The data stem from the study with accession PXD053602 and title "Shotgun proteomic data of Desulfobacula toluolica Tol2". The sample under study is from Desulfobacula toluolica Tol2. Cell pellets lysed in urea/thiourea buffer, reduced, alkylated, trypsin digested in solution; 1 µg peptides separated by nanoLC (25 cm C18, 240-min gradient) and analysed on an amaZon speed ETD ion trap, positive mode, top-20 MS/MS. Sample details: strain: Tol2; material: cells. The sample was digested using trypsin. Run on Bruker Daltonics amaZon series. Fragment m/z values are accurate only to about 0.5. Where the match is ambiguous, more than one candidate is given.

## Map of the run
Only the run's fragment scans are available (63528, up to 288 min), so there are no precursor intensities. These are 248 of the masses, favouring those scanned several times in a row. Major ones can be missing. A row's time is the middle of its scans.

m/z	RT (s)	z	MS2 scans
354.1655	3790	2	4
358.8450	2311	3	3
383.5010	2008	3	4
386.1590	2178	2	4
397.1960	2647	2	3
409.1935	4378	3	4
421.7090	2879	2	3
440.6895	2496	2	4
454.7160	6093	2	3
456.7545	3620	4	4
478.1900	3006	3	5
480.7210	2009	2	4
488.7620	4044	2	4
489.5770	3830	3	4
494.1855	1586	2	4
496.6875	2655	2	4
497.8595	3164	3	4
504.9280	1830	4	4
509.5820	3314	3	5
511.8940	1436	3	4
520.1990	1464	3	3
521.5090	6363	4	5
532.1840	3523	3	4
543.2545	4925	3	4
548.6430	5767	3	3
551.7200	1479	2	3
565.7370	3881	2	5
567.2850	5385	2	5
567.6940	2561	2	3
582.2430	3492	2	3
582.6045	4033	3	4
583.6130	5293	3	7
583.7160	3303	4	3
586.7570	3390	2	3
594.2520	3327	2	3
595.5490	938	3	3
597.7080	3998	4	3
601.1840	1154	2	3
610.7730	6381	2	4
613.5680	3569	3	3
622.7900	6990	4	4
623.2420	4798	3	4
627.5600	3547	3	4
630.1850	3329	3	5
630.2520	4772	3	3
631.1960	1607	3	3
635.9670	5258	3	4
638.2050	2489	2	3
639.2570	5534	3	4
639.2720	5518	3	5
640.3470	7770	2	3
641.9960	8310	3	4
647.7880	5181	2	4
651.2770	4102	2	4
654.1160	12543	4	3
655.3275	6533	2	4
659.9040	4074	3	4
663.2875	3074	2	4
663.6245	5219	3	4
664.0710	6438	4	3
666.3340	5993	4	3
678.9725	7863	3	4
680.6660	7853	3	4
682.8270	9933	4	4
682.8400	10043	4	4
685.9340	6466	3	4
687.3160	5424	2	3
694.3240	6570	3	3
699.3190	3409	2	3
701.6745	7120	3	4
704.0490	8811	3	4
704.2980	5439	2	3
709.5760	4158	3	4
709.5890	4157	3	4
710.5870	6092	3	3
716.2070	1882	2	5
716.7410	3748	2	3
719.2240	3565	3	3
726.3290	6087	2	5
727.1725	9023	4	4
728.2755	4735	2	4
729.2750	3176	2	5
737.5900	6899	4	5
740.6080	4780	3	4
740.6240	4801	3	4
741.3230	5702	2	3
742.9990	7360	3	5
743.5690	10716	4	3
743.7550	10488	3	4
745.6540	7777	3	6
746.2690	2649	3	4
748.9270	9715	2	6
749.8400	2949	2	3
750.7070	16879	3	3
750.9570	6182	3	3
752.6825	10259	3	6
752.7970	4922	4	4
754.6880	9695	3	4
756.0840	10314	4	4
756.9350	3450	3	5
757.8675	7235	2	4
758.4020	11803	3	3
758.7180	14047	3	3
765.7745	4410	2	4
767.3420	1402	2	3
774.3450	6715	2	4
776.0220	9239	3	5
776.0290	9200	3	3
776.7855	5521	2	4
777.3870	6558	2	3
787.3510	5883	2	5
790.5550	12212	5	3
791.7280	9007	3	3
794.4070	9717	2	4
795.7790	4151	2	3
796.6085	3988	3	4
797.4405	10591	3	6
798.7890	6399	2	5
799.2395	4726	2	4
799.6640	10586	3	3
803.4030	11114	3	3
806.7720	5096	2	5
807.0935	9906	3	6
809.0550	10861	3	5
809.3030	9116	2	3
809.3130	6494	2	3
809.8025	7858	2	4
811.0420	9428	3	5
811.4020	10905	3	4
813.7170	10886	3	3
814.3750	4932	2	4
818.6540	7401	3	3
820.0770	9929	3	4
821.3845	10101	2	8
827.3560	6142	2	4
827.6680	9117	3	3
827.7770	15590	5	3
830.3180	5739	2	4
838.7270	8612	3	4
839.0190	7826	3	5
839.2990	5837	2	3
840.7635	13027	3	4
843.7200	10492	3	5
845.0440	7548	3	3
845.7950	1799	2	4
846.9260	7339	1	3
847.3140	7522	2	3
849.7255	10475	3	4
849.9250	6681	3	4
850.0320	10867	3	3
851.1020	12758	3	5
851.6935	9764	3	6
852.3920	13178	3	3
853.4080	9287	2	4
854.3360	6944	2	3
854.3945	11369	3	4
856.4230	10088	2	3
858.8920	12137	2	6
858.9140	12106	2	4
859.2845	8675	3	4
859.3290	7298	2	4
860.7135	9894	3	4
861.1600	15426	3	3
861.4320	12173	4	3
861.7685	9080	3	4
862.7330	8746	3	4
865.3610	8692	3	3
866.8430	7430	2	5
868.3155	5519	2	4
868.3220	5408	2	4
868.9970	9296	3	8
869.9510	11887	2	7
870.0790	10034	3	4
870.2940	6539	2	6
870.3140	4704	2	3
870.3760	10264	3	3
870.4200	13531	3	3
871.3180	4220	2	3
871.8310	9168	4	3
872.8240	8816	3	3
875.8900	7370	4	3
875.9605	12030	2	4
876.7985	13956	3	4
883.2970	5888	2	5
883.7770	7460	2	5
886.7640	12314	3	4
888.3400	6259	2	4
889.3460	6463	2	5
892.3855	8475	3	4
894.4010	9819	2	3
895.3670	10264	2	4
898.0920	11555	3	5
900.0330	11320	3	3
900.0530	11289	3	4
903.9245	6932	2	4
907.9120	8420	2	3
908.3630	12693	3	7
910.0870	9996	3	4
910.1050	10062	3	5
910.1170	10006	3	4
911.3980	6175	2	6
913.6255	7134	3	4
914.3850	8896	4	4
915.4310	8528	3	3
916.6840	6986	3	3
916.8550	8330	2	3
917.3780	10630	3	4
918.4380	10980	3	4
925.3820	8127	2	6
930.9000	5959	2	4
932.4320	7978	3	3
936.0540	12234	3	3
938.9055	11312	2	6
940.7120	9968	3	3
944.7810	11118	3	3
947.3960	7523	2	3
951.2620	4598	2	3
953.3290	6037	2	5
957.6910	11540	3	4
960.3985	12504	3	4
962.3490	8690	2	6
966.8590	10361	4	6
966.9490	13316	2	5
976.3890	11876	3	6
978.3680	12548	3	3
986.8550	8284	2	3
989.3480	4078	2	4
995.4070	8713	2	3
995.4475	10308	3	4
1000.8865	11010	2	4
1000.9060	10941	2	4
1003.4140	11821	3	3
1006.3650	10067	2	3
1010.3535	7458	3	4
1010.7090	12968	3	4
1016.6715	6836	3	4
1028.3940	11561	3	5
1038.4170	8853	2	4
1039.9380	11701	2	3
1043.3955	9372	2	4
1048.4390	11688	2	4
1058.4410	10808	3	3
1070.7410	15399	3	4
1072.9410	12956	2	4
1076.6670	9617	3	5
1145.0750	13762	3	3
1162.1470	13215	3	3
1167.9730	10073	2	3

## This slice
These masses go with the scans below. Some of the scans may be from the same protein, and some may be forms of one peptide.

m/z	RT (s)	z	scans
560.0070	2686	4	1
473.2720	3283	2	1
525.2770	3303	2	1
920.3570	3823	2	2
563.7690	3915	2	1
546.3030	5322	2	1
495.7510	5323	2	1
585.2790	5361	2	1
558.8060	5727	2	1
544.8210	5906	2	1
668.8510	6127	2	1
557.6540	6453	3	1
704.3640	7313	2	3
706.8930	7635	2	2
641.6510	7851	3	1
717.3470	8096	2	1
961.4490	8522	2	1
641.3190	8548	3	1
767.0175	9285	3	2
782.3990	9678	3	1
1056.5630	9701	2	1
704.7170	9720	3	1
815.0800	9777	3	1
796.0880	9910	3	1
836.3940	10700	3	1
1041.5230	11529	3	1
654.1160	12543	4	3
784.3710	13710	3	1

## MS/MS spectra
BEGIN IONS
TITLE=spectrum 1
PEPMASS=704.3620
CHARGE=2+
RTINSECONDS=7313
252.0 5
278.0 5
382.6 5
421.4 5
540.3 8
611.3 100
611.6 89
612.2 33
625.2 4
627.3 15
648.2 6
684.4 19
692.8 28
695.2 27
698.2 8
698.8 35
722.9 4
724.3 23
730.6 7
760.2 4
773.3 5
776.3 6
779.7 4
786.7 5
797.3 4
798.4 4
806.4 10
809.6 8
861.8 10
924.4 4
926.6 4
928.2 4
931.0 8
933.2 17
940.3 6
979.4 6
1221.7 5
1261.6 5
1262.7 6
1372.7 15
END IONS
Peak labels:
278.0 y2
540.3 y4
627.3 y5
684.4 y6
797.3 y7
926.6 y8
1221.7 y11
611.6 y11++
724.3 b7
1261.6 b12
695.2 p-H2O++
Top hit: SVPVVELGSYVMK - firm

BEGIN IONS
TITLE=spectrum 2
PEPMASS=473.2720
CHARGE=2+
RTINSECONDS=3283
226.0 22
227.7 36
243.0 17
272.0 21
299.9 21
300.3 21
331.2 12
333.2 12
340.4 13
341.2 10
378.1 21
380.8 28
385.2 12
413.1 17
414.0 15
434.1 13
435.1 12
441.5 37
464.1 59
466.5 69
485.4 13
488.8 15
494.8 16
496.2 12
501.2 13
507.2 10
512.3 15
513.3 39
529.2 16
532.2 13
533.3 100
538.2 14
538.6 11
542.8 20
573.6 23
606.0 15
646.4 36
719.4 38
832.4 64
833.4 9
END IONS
Peak labels:
333.2 y3
434.1 y4
533.3 y5
646.4 y6
832.4 y8
413.1 b4
512.3 b5
385.2 a4
464.1 p-H2O++
833.4 y8 13C
Top hit: IGELVTVSK - good

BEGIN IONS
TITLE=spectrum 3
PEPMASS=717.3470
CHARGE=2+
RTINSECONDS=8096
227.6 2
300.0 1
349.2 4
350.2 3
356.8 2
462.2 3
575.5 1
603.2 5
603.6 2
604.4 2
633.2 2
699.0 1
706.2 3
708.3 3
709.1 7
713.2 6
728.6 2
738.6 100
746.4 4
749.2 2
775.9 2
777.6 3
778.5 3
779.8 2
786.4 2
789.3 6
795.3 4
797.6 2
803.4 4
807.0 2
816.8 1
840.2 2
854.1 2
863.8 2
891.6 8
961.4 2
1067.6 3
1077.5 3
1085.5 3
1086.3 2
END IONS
Peak labels:
349.2 y3
462.2 y4
706.2 y6
777.6 y7
891.6 y8
1077.5 y9
603.2 y10++
1085.5 b9
1067.6 b9-H2O
708.3 p-H2O++
Top hit: IDQWNAMLIAMK - firm

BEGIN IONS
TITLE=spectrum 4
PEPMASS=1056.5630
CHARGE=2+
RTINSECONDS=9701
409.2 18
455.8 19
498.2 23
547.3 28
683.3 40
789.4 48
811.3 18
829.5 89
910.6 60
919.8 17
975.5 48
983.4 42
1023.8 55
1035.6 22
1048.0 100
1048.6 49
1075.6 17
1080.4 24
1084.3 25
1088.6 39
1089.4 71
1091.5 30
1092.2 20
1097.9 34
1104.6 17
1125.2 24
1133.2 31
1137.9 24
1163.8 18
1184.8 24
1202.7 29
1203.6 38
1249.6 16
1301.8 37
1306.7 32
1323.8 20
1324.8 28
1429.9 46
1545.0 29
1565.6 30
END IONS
Peak labels:
547.3 y5
789.4 y7
975.5 y9
1089.4 y10
1202.7 y11
1301.8 y12
1429.9 y13
1545.0 y14
829.5 y15++
683.3 b6
811.3 b7
910.6 b8
1023.8 b9
1137.9 b10
1323.8 b12
1048.0 p-H2O++
1048.6 p-NH3++
Top hit: ILLDIDKVLNADEISALEK - firm

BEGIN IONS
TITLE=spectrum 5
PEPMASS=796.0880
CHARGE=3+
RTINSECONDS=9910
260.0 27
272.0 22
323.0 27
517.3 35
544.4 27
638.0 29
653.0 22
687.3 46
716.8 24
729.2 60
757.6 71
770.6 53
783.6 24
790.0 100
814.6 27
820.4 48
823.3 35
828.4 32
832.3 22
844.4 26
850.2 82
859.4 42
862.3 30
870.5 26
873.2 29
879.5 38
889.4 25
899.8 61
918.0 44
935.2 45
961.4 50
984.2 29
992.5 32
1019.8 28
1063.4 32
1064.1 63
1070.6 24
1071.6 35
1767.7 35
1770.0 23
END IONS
Peak labels:
260.0 y2
517.3 y5
687.3 y7
828.4 y17++
729.2 b14++
814.6 b16++
850.2 b17++
899.8 b18++
935.2 b19++
992.5 b20++
1063.4 b22++
1070.6 b10-H2O
790.0 p-H2O+++
Top hit: LSDVDVTTQEGAQIGIAVADAALK as its M+1 isotope - tentative

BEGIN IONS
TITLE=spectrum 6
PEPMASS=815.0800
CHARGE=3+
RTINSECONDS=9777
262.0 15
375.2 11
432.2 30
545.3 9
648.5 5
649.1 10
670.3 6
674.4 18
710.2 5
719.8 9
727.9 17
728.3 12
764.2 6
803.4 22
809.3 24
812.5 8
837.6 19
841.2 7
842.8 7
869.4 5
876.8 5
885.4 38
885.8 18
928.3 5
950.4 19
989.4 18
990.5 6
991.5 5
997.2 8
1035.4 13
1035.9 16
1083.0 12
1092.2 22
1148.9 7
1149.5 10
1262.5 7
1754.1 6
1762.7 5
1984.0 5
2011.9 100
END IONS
Peak labels:
262.0 y2
375.2 y3
432.2 y4
545.3 y5
674.4 y6
803.4 y7
989.4 y8
1262.5 y11
649.1 b12++
727.9 b14++
885.4 b16++
950.4 b17++
2011.9 b18
1035.4 b19++
1149.5 b21++
719.8 b14-NH3++
1984.0 a18
1083.0 b20-NH3++ or b20-H2O++
809.3 p-H2O+++
990.5 y8 13C
Top hit: IAIVGLKEEDIDSAWEELGLDK - good

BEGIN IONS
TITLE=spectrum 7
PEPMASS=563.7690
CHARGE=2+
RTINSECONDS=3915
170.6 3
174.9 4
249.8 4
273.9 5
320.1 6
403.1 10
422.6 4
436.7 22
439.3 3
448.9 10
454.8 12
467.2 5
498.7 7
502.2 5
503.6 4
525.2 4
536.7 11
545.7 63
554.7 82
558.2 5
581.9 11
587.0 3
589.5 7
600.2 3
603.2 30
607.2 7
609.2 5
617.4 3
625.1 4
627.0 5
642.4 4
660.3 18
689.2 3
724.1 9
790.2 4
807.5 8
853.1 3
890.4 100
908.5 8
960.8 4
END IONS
Peak labels:
403.1 y3
502.2 y4
603.2 y5
660.3 y6
807.5 y7
908.5 y8
454.8 y8++
320.1 b3
467.2 b4
625.1 b6
642.4 y6-H2O
890.4 y8-H2O
607.2 b6-H2O
439.3 a4
554.7 p-H2O++
Top hit: MSTFGTVEVR - firm

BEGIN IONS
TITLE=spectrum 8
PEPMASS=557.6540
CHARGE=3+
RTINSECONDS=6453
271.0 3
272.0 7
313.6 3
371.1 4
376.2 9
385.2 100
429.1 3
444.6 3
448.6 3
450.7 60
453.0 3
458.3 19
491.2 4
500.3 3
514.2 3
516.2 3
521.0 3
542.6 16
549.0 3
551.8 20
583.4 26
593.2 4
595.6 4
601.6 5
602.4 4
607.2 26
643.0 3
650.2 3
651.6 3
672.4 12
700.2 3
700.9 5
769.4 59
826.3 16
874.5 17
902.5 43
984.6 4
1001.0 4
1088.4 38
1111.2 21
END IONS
Peak labels:
371.1 y3
458.3 y4
672.4 y6
769.4 y7
385.2 y7++
450.7 y8++
516.2 y9++
1088.4 y10
583.4 b5
902.5 b8
500.3 b9++
607.2 b11++
376.2 y7-H2O++
491.2 b9-H2O++
551.8 p-H2O+++
Top hit: VKEIIGMMPITSVPR - firm

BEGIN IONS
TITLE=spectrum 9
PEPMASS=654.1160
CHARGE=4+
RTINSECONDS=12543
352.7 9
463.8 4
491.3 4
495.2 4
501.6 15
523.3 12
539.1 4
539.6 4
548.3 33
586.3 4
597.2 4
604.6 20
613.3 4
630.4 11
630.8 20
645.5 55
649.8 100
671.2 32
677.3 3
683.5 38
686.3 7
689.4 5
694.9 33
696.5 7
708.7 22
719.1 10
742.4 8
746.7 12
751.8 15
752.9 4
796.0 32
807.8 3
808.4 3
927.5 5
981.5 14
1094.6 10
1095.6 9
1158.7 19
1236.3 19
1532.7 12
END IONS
Peak labels:
548.3 y4
352.7 y5++
523.3 y8++
1158.7 y9
630.8 y10++
694.9 y11++
463.8 y11+++
751.8 y12++
501.6 y12+++
539.1 y13+++
927.5 y16++
671.2 y17+++
708.7 y18+++
796.0 y20+++
491.3 b4
689.4 b18+++
586.3 b5-H2O
981.5 b9-H2O
1094.6 b10-H2O
649.8 p-H2O++++
Top hit: EVFDLRPAAIIETLDLLRPIYR - firm

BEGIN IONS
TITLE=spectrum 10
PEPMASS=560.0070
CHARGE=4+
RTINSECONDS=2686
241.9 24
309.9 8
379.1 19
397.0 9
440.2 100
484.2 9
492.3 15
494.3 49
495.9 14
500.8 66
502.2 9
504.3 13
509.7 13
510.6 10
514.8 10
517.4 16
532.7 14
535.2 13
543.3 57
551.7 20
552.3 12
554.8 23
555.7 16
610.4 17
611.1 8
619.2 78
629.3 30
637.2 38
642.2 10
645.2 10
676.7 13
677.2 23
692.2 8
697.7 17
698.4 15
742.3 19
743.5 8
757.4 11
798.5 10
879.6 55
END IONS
Peak labels:
494.3 y4
554.8 y9++
619.2 y10++
677.2 y11++
798.5 y13++
637.2 y16+++
543.3 b5
642.2 b6
379.1 b7++
500.8 b9++
757.4 b7 or b13++
Top hit: RGDTIVDKDERPMETSMEK - firm

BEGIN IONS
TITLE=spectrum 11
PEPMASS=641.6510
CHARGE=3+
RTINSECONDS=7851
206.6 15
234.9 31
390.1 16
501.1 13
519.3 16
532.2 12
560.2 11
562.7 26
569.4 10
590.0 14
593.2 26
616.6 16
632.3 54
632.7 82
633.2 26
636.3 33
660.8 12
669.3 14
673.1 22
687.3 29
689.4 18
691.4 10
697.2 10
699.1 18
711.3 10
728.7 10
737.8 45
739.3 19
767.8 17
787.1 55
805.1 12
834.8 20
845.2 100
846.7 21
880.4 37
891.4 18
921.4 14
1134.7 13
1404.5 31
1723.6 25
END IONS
Peak labels:
390.1 y4
519.3 y5
632.3 y6
673.1 y12++
737.8 y13++
787.1 y14++
845.2 y15++
880.4 y16++
234.9 b2
921.4 b8
590.0 b10++
1404.5 b12
767.8 b13++
501.1 y5-H2O
728.7 y13-H2O++
560.2 b5-H2O
Top hit: YADVEDEVKELIEN[+0.9840]GAK - good

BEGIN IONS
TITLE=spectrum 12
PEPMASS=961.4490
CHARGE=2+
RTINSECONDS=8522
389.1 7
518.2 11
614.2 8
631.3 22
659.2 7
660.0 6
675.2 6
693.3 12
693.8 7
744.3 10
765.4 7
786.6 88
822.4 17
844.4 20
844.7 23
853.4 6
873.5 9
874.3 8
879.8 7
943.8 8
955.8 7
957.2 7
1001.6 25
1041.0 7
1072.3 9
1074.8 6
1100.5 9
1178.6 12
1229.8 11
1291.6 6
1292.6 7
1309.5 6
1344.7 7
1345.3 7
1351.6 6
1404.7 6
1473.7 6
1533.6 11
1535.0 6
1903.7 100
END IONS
Peak labels:
389.1 y4
518.2 y5
631.3 y6
744.3 y7
873.5 y8
1001.6 y9
1100.5 y10
1229.8 y11
1344.7 y12
1473.7 y13
786.6 y14++
844.7 y15++
693.3 b6
822.4 b7
1178.6 b10
1291.6 b11
1404.7 b12
1533.6 b13
614.2 y6-NH3
675.2 b6-H2O
Top hit: YADVEDEVKELIENGAK - firm

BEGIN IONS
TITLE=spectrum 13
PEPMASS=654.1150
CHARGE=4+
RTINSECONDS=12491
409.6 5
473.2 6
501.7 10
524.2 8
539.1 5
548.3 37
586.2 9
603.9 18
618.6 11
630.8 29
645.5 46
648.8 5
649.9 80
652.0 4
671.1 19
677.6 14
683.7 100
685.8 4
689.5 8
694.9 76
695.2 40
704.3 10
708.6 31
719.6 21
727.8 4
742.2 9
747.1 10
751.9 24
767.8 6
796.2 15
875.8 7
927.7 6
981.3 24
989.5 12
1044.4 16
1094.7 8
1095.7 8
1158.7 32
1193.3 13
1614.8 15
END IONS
The same precursor as scan 9. Shared peaks include that scan's b18+++, y4, y9, y11++, y12++, y13+++, y16++ and y18+++.
Peak labels:
548.3 y4
704.3 y5
409.6 y6++
1158.7 y9
694.9 y11++
751.9 y12++
1614.8 y13
539.1 y13+++
927.7 y16++
618.6 y16+++
708.6 y18+++
1193.3 y20++
677.6 b12++
689.5 b18+++
685.8 y11-H2O++
473.2 b4-H2O
981.3 b9-H2O
586.2 b5-H2O or y15+++
742.2 b6-H2O or y12-H2O++
649.9 p-H2O++++
Top hit: EVFDLRPAAIIETLDLLRPIYR - firm

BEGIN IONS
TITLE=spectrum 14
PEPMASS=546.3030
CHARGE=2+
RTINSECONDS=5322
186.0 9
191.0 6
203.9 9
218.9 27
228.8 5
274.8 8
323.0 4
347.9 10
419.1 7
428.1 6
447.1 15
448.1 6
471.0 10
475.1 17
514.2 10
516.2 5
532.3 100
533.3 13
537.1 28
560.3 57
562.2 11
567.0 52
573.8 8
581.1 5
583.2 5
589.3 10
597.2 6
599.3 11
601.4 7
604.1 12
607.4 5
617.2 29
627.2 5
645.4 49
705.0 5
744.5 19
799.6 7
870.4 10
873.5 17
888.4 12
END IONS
Peak labels:
203.9 y2
475.1 y5
532.3 y6
645.4 y7
323.0 y7++
744.5 y8
873.5 y9
218.9 b2
347.9 b3
447.1 b4
560.3 b5
617.2 b6
888.4 b9
186.0 y2-H2O
514.2 y6-H2O
627.2 y7-H2O
599.3 b6-H2O
870.4 b9-H2O
191.0 a2
419.1 a4
589.3 a6
537.1 p-H2O++
448.1 b4 13C
533.3 y6 13C
Top hit: FAEVLGSIAGK - firm

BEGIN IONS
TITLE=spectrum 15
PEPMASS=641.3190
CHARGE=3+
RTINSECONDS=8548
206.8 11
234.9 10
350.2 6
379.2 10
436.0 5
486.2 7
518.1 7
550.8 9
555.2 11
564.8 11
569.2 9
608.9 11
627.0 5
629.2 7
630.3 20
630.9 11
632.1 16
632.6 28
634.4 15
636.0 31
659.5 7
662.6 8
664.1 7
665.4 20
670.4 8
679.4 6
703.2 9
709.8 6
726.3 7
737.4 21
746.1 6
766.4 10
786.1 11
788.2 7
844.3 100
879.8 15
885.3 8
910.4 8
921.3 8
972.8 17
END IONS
Compared with scan 11, the neutral mass is about 1.00 Da lighter. Recurring here: that scan's b2, b8 and y13++.
Peak labels:
518.1 y5
550.8 y10++
737.4 y13++
844.3 y15++
234.9 b2
350.2 b3
921.3 b8
703.2 b12++
726.3 y7-H2O
Top hit: YADVEDEVKELIENGAK - firm

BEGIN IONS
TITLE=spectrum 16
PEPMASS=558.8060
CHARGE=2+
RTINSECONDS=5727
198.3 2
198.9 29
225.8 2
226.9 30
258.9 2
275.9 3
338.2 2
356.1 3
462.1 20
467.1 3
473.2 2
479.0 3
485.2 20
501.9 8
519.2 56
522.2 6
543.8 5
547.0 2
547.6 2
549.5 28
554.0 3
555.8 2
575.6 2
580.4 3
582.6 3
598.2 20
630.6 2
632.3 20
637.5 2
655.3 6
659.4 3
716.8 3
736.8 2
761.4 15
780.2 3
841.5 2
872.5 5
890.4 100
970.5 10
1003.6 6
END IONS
Peak labels:
462.1 y3
519.2 y4
632.3 y5
761.4 y6
890.4 y7
1003.6 y8
226.9 b2
356.1 b3
485.2 b4
598.2 b5
655.3 b6
841.5 b7
970.5 b8
338.2 b3-H2O
467.1 b4-H2O
580.4 b5-H2O
637.5 b6-H2O
198.9 a2
549.5 p-H2O++
Top hit: ILEELGWEK - firm

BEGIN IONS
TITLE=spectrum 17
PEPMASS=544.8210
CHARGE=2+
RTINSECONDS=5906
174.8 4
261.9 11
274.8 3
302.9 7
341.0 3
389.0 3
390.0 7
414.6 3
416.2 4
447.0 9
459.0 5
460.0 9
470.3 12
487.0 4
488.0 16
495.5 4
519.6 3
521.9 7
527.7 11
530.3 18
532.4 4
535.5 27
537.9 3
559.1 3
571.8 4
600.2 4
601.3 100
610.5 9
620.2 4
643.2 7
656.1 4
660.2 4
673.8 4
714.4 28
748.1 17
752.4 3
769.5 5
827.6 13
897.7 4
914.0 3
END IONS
Peak labels:
416.2 y3
530.3 y4
601.3 y5
714.4 y6
827.6 y7
261.9 b2
488.0 b4
470.3 b4-H2O
769.5 b7-NH3
Top hit: FNLIANLQR - firm

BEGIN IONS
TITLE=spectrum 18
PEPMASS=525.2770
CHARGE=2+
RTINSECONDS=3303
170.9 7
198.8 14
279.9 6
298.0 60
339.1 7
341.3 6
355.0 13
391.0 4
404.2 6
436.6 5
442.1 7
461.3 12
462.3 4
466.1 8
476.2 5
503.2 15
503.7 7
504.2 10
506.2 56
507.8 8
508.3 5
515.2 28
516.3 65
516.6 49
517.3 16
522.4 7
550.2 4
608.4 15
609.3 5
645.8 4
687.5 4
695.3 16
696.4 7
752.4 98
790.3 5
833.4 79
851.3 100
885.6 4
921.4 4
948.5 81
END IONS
Peak labels:
404.2 y4
461.3 y5
608.4 y6
695.3 y7
752.4 y8
851.3 y9
948.5 y10
198.8 b2
298.0 b3
355.0 b4
442.1 b5
790.3 b9
279.9 b3-H2O
170.9 a2
516.3 p-H2O++
462.3 y5 13C
609.3 y6 13C
696.4 y7 13C
Top hit: TPVGSFGGSLK - firm

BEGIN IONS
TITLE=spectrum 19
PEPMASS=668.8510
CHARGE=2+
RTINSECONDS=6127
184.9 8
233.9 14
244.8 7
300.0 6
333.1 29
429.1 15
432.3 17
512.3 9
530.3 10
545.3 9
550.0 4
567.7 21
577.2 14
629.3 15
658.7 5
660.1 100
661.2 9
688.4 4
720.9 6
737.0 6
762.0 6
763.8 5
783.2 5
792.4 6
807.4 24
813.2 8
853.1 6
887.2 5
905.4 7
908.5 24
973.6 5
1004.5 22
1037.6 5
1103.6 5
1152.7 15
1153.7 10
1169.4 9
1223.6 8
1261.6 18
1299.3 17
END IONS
Peak labels:
233.9 y2
333.1 y3
432.3 y4
545.3 y5
807.4 y7
908.5 y8
1037.6 y9
1152.7 y10
577.2 y10++
1223.6 y11
184.9 b2
300.0 b3
429.1 b4
530.3 b5
792.4 b7
905.4 b8
1004.5 b9
1103.6 b10
567.7 y10-H2O++
512.3 b5-H2O
887.2 b8-H2O
1153.7 y10 13C
Top hit: IADETFDLVVSK - firm

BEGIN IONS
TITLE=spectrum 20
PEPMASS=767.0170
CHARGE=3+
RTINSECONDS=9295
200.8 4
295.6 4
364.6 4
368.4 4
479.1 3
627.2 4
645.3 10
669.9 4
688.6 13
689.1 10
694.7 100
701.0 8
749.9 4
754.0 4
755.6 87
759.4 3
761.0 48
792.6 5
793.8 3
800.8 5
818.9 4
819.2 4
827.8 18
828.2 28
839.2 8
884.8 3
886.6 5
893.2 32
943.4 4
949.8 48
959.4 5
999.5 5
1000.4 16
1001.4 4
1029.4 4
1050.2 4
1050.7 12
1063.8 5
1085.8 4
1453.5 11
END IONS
Peak labels:
669.9 y11++
1453.5 y12
827.8 y14++
893.2 y15++
949.8 y16++
999.5 y17++
1050.2 y18++
645.3 b6
759.4 b7
818.9 y14-H2O++
627.2 b6-H2O
943.4 b9-H2O
694.7 y18-H2O+++ or y18-NH3+++
761.0 p-H2O+++
Top hit: LSTVLMNSDAGFDLWHAYMK - good

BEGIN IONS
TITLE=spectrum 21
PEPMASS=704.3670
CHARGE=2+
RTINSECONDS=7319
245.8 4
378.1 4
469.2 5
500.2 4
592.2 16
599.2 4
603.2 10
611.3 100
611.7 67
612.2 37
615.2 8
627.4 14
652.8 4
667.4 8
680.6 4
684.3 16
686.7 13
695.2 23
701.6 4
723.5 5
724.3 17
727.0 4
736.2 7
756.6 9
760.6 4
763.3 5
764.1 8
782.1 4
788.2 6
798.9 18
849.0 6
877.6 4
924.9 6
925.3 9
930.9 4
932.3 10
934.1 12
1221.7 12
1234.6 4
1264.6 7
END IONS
The same precursor as scan 1 and at about the same time. The peaks in common include scan 1's b7, y5, y6, y11 and y11++.
Peak labels:
627.4 y5
684.3 y6
1221.7 y11
611.7 y11++
611.3 b6
724.3 b7
667.4 y6-NH3
763.3 b8-H2O
695.2 p-H2O++
Top hit: SVPVVELGSYVMK - good

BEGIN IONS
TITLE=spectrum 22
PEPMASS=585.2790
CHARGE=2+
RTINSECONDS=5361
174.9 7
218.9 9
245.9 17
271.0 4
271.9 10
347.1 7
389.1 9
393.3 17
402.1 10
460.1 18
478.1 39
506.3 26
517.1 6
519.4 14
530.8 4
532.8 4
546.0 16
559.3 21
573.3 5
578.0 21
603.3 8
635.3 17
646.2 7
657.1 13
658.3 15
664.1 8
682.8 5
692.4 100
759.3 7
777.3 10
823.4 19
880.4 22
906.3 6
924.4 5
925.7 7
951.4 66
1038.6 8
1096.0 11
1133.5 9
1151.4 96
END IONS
Peak labels:
174.9 y1
393.3 y3
506.3 y4
635.3 y5
692.4 y6
823.4 y7
880.4 y8
951.4 y9
1038.6 y10
347.1 b4
478.1 b5
664.1 b7
777.3 b8
924.4 b9
271.9 b3-H2O
460.1 b5-H2O
517.1 b6-H2O
646.2 b7-H2O
759.3 b8-H2O
906.3 b9-H2O
Top hit: MSAGMGELFAR - firm

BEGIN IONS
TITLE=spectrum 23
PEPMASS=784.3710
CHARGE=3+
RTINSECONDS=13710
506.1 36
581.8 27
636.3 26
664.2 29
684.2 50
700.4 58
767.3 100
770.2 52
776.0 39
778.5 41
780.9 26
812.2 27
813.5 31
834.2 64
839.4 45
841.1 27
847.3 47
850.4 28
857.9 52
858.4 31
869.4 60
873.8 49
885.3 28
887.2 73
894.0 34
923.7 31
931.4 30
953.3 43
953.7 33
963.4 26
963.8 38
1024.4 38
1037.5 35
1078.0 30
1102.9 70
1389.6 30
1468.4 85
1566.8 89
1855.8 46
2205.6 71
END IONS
Peak labels:
506.1 y4
839.4 y7
953.3 y8
1024.4 y9
1468.4 y13
770.2 y14++
834.2 y15++
963.4 y17++
812.2 b7
664.2 b12++
857.9 b16++
923.7 b17++
1037.5 b19++
1102.9 b20++
684.2 b6 or y12++
778.5 p-H2O+++
Top hit: VVDIWAQATDDIANAMMEVMK - good

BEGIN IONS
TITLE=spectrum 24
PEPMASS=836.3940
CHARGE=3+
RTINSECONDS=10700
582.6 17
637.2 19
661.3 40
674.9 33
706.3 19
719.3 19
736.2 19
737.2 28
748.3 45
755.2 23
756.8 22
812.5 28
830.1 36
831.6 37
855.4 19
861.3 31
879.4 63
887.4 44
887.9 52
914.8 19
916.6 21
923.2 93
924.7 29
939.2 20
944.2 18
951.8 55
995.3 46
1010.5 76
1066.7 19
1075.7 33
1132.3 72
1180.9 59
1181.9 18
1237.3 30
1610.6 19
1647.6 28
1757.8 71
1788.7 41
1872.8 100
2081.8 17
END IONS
Peak labels:
748.3 y7
879.4 y8
1180.9 b22++
661.3 y6 or b6
923.2 y17++ or b17++
830.1 p-H2O+++
Top hit: MDVTTLGPLNLTEEIMSNDEGVK as its M+1 isotope - tentative; else MDVTTLGPLN[+0.9840]LTEEIMSNDEGVK - speculative
Either deamidation, or the instrument picked a heavier isotope.

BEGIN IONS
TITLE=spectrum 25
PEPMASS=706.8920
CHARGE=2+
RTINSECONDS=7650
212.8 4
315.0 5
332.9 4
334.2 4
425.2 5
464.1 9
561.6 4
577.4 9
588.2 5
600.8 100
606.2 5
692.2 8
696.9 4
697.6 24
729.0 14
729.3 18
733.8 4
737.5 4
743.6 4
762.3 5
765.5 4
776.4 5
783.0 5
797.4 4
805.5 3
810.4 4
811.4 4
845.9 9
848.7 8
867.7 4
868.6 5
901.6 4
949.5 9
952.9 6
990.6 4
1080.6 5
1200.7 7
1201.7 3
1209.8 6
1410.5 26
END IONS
Peak labels:
332.9 y3
464.1 y4
577.4 y5
776.4 y7
990.6 y9
1200.7 y11
600.8 y11++
765.5 b7
949.5 b9
1080.6 b10
1209.8 b11
315.0 y3-H2O
737.5 a7
697.6 p-H2O++
1201.7 y11 13C
Top hit: IVPILTQAIMEGK - firm

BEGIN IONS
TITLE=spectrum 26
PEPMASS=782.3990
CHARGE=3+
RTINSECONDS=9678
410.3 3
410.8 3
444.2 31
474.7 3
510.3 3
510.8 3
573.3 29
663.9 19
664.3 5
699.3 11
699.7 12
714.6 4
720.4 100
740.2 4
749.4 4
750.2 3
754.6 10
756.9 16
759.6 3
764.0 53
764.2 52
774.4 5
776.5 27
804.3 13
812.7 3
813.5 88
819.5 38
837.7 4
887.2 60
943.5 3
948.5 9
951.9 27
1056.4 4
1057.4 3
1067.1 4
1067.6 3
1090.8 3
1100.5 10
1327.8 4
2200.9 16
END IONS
Peak labels:
444.2 y4
573.3 y5
720.4 y6
819.5 y7
410.3 y7++
948.5 y8
474.7 y8++
510.8 y9++
1067.1 y19++
749.4 y20+++
663.9 b12++
699.7 b13++
764.0 b14++
813.5 b15++
887.2 b16++
951.9 b17++
1056.4 b19++
1100.5 b20++
804.3 b15-H2O++
776.5 p-H2O+++
Top hit: VIAELETLVDKDAEVFEPLSK - good

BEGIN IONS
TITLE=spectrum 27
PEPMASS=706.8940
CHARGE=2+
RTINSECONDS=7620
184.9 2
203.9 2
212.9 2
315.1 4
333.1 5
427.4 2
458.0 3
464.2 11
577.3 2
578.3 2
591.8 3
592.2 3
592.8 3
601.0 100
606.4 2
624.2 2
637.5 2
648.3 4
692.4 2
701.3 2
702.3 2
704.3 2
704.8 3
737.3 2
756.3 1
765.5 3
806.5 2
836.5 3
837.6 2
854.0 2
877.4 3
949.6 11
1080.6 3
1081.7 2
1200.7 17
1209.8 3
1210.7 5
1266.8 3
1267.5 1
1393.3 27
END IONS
Same precursor as scan 25. Recurring here: scan 25's b9, b10, b11, y3, y4, y5, y11 and y11++.
Peak labels:
333.1 y3
464.2 y4
577.3 y5
648.3 y6
877.4 y8
1200.7 y11
601.0 y11++
637.5 b6
765.5 b7
836.5 b8
949.6 b9
1080.6 b10
1209.8 b11
1266.8 b12
315.1 y3-H2O
591.8 y11-H2O++
1081.7 b10 13C
Top hit: IVPILTQAIMEGK - firm

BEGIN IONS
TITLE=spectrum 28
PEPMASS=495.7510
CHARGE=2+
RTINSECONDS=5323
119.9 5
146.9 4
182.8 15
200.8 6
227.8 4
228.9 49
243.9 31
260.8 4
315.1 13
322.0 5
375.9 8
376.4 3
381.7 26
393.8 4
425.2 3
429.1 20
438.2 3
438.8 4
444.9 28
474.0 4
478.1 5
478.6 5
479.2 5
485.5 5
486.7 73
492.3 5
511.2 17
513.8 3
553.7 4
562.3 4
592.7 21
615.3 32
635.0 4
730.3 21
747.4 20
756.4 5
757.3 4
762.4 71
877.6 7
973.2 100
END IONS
Peak labels:
146.9 y1
243.9 y2
315.1 y3
429.1 y4
615.3 y5
762.4 y6
381.7 y6++
228.9 b2
375.9 b3
562.3 b4
747.4 b6
730.3 b6-NH3
486.7 p-H2O++
119.9 immonium F
Top hit: LDFWNAPK - firm

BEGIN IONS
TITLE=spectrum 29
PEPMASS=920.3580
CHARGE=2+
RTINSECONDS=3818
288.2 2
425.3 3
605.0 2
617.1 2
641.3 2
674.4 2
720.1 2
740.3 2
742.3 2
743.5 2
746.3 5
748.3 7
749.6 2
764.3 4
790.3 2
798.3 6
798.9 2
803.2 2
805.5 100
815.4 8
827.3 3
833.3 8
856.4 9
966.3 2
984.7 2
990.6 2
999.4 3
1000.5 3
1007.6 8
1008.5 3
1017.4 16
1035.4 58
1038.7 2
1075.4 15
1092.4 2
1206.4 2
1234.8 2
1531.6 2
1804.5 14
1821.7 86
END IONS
Peak labels:
425.3 y3
641.3 y5
742.3 y6
856.4 y7
798.3 y13++
764.3 b6
617.1 b5-H2O
746.3 b6-H2O
803.2 b7-H2O
Top hit: EDVQYEGYNTDTDYK - good

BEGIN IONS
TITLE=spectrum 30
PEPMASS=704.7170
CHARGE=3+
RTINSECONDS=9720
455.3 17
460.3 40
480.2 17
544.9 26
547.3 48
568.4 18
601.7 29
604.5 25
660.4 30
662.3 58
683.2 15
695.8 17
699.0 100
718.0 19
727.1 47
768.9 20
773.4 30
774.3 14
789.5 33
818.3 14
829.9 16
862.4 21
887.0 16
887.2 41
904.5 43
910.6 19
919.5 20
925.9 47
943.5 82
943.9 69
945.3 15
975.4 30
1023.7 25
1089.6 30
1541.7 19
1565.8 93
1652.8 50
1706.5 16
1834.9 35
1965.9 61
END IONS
The same neutral mass as scan 4, in a different charge state and at about the same time. Recurring here: that scan's b6, b8, b9, y5, y7, y9, y10 and y15++.
Peak labels:
460.3 y4
547.3 y5
660.4 y6
789.5 y7
904.5 y8
975.4 y9
1089.6 y10
601.7 y11++
773.4 y14++
829.9 y15++
887.2 y16++
943.5 y17++
455.3 b4
568.4 b5
683.2 b6
910.6 b8
1023.7 b9
662.3 b12++
727.1 b13++
1565.8 b14
1652.8 b15
862.4 b16++
919.5 b17++
1965.9 b18
718.0 b13-H2O++
818.3 b15-H2O++ or b15-NH3++
699.0 p-H2O+++
Top hit: ILLDIDKVLNADEISALEK - firm

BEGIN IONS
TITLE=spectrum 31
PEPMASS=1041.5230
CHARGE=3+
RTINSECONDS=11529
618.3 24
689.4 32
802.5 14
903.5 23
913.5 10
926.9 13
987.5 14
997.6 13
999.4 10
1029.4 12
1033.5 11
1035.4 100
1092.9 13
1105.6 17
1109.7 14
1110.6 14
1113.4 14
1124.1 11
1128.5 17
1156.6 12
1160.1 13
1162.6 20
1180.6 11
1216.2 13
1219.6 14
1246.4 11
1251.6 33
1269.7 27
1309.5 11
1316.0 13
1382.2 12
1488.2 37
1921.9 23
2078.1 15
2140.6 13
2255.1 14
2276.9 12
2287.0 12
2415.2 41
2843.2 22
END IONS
Peak labels:
618.3 y6
689.4 y7
802.5 y8
903.5 y9
1105.6 y11
1162.6 y12
1219.6 y13
1921.9 y21
913.5 b9
1269.7 b13
1216.2 b26++
1251.6 b27++
1309.5 b28++
1180.6 b12-H2O
Top hit: ADTVLANDIITAAGASTTLTGGAMTLADGSVLK as its M+3 isotope - good

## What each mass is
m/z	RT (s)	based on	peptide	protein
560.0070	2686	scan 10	RGDTIVDKDERPMETSMEK	thlA
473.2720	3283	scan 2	IGELVTVSK	etfA2
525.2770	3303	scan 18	TPVGSFGGSLK	thlA
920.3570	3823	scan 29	EDVQYEGYNTDTDYK	korA
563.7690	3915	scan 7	MSTFGTVEVR	flaB
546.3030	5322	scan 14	FAEVLGSIAGK	atpG
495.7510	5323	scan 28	LDFWNAPK	hbsA
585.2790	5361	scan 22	MSAGMGELFAR	mvhD6
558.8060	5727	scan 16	ILEELGWEK	mvhD6
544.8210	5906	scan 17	FNLIANLQR	adh3
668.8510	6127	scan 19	IADETFDLVVSK	fchA
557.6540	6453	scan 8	VKEIIGMMPITSVPR	cheW4
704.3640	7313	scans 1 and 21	SVPVVELGSYVMK	thlA
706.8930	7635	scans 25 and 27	IVPILTQAIMEGK	etfA2
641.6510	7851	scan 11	YADVEDEVKELIEN[+0.9840]GAK	fchA
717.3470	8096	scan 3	IDQWNAMLIAMK	hbsA
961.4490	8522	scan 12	YADVEDEVKELIENGAK	fchA
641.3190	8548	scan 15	YADVEDEVKELIENGAK	fchA
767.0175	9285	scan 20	LSTVLMNSDAGFDLWHAYMK	hbsA
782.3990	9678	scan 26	VIAELETLVDKDAEVFEPLSK	fchA
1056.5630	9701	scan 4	ILLDIDKVLNADEISALEK	cheW4
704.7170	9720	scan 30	ILLDIDKVLNADEISALEK	cheW4
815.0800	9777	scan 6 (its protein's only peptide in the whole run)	IAIVGLKEEDIDSAWEELGLDK	Sulfite reductase, assimilatory type (K0NHT4) (rests on one peptide)
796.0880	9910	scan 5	LSDVDVTTQEGAQIGIAVADAALK as its M+1 isotope (uncertain)	flaB, if the peptide is right
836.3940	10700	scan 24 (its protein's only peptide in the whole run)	MDVTTLGPLNLTEEIMSNDEGVK as its M+1 isotope (uncertain)	Flavodoxin family protein (K0NC66), if the peptide is right (rests on one peptide)
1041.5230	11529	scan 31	ADTVLANDIITAAGASTTLTGGAMTLADGSVLK as its M+3 isotope	flaB
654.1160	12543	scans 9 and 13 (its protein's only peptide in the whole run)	EVFDLRPAAIIETLDLLRPIYR	metK (rests on one peptide)
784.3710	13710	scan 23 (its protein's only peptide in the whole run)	VVDIWAQATDDIANAMMEVMK	rpoC (rests on one peptide)

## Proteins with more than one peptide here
- Scans 1, 10, 18 and 21: 3 peptides of ThlA: acetyl-CoA acetyltransferase (thlA, K0NBH4). These scans cover residues 12-35 and 246-264 of its 428 residues.
- Scans 2, 25 and 27: 2 peptides of EtfA2: electron transfer flavoprotein, alpha subunit (etfA2, K0NI70). These scans cover residues 14-22 and 283-295 of its 295 residues.
- Scans 3, 20 and 28: 3 peptides of HbsA: hydroxybenzylsuccinate synthase, alpha subunit (hbsA, K0ND30). These scans cover residues 211-222, 618-625 and 729-748 of its 813 residues.
- Scans 4, 8 and 30: 2 peptides of Chemotaxis protein CheW (cheW4, K0ND57). These scans cover residues 39-53 and 150-168 of its 171 residues.
- Scans 7 and 31: 2 peptides of Flagellin (flaB, K0NJM0). These scans cover residues 326-335 and 651-683 of its 812 residues. Scan 5 may belong here too.
- Scans 11, 12, 15, 19 and 26: 3 peptides of FchA: methenyltetrahydrofolate cyclohydrolase (fchA, K0N5L4). These scans cover residues 52-89 and 196-207 of its 210 residues.
- Scans 16 and 22: 2 peptides of MvhD6: methyl-viologen-reducing hydrogenase, delta subunit (mvhD6, K0NHG8). These scans cover residues 91-99 and 107-117 of its 147 residues.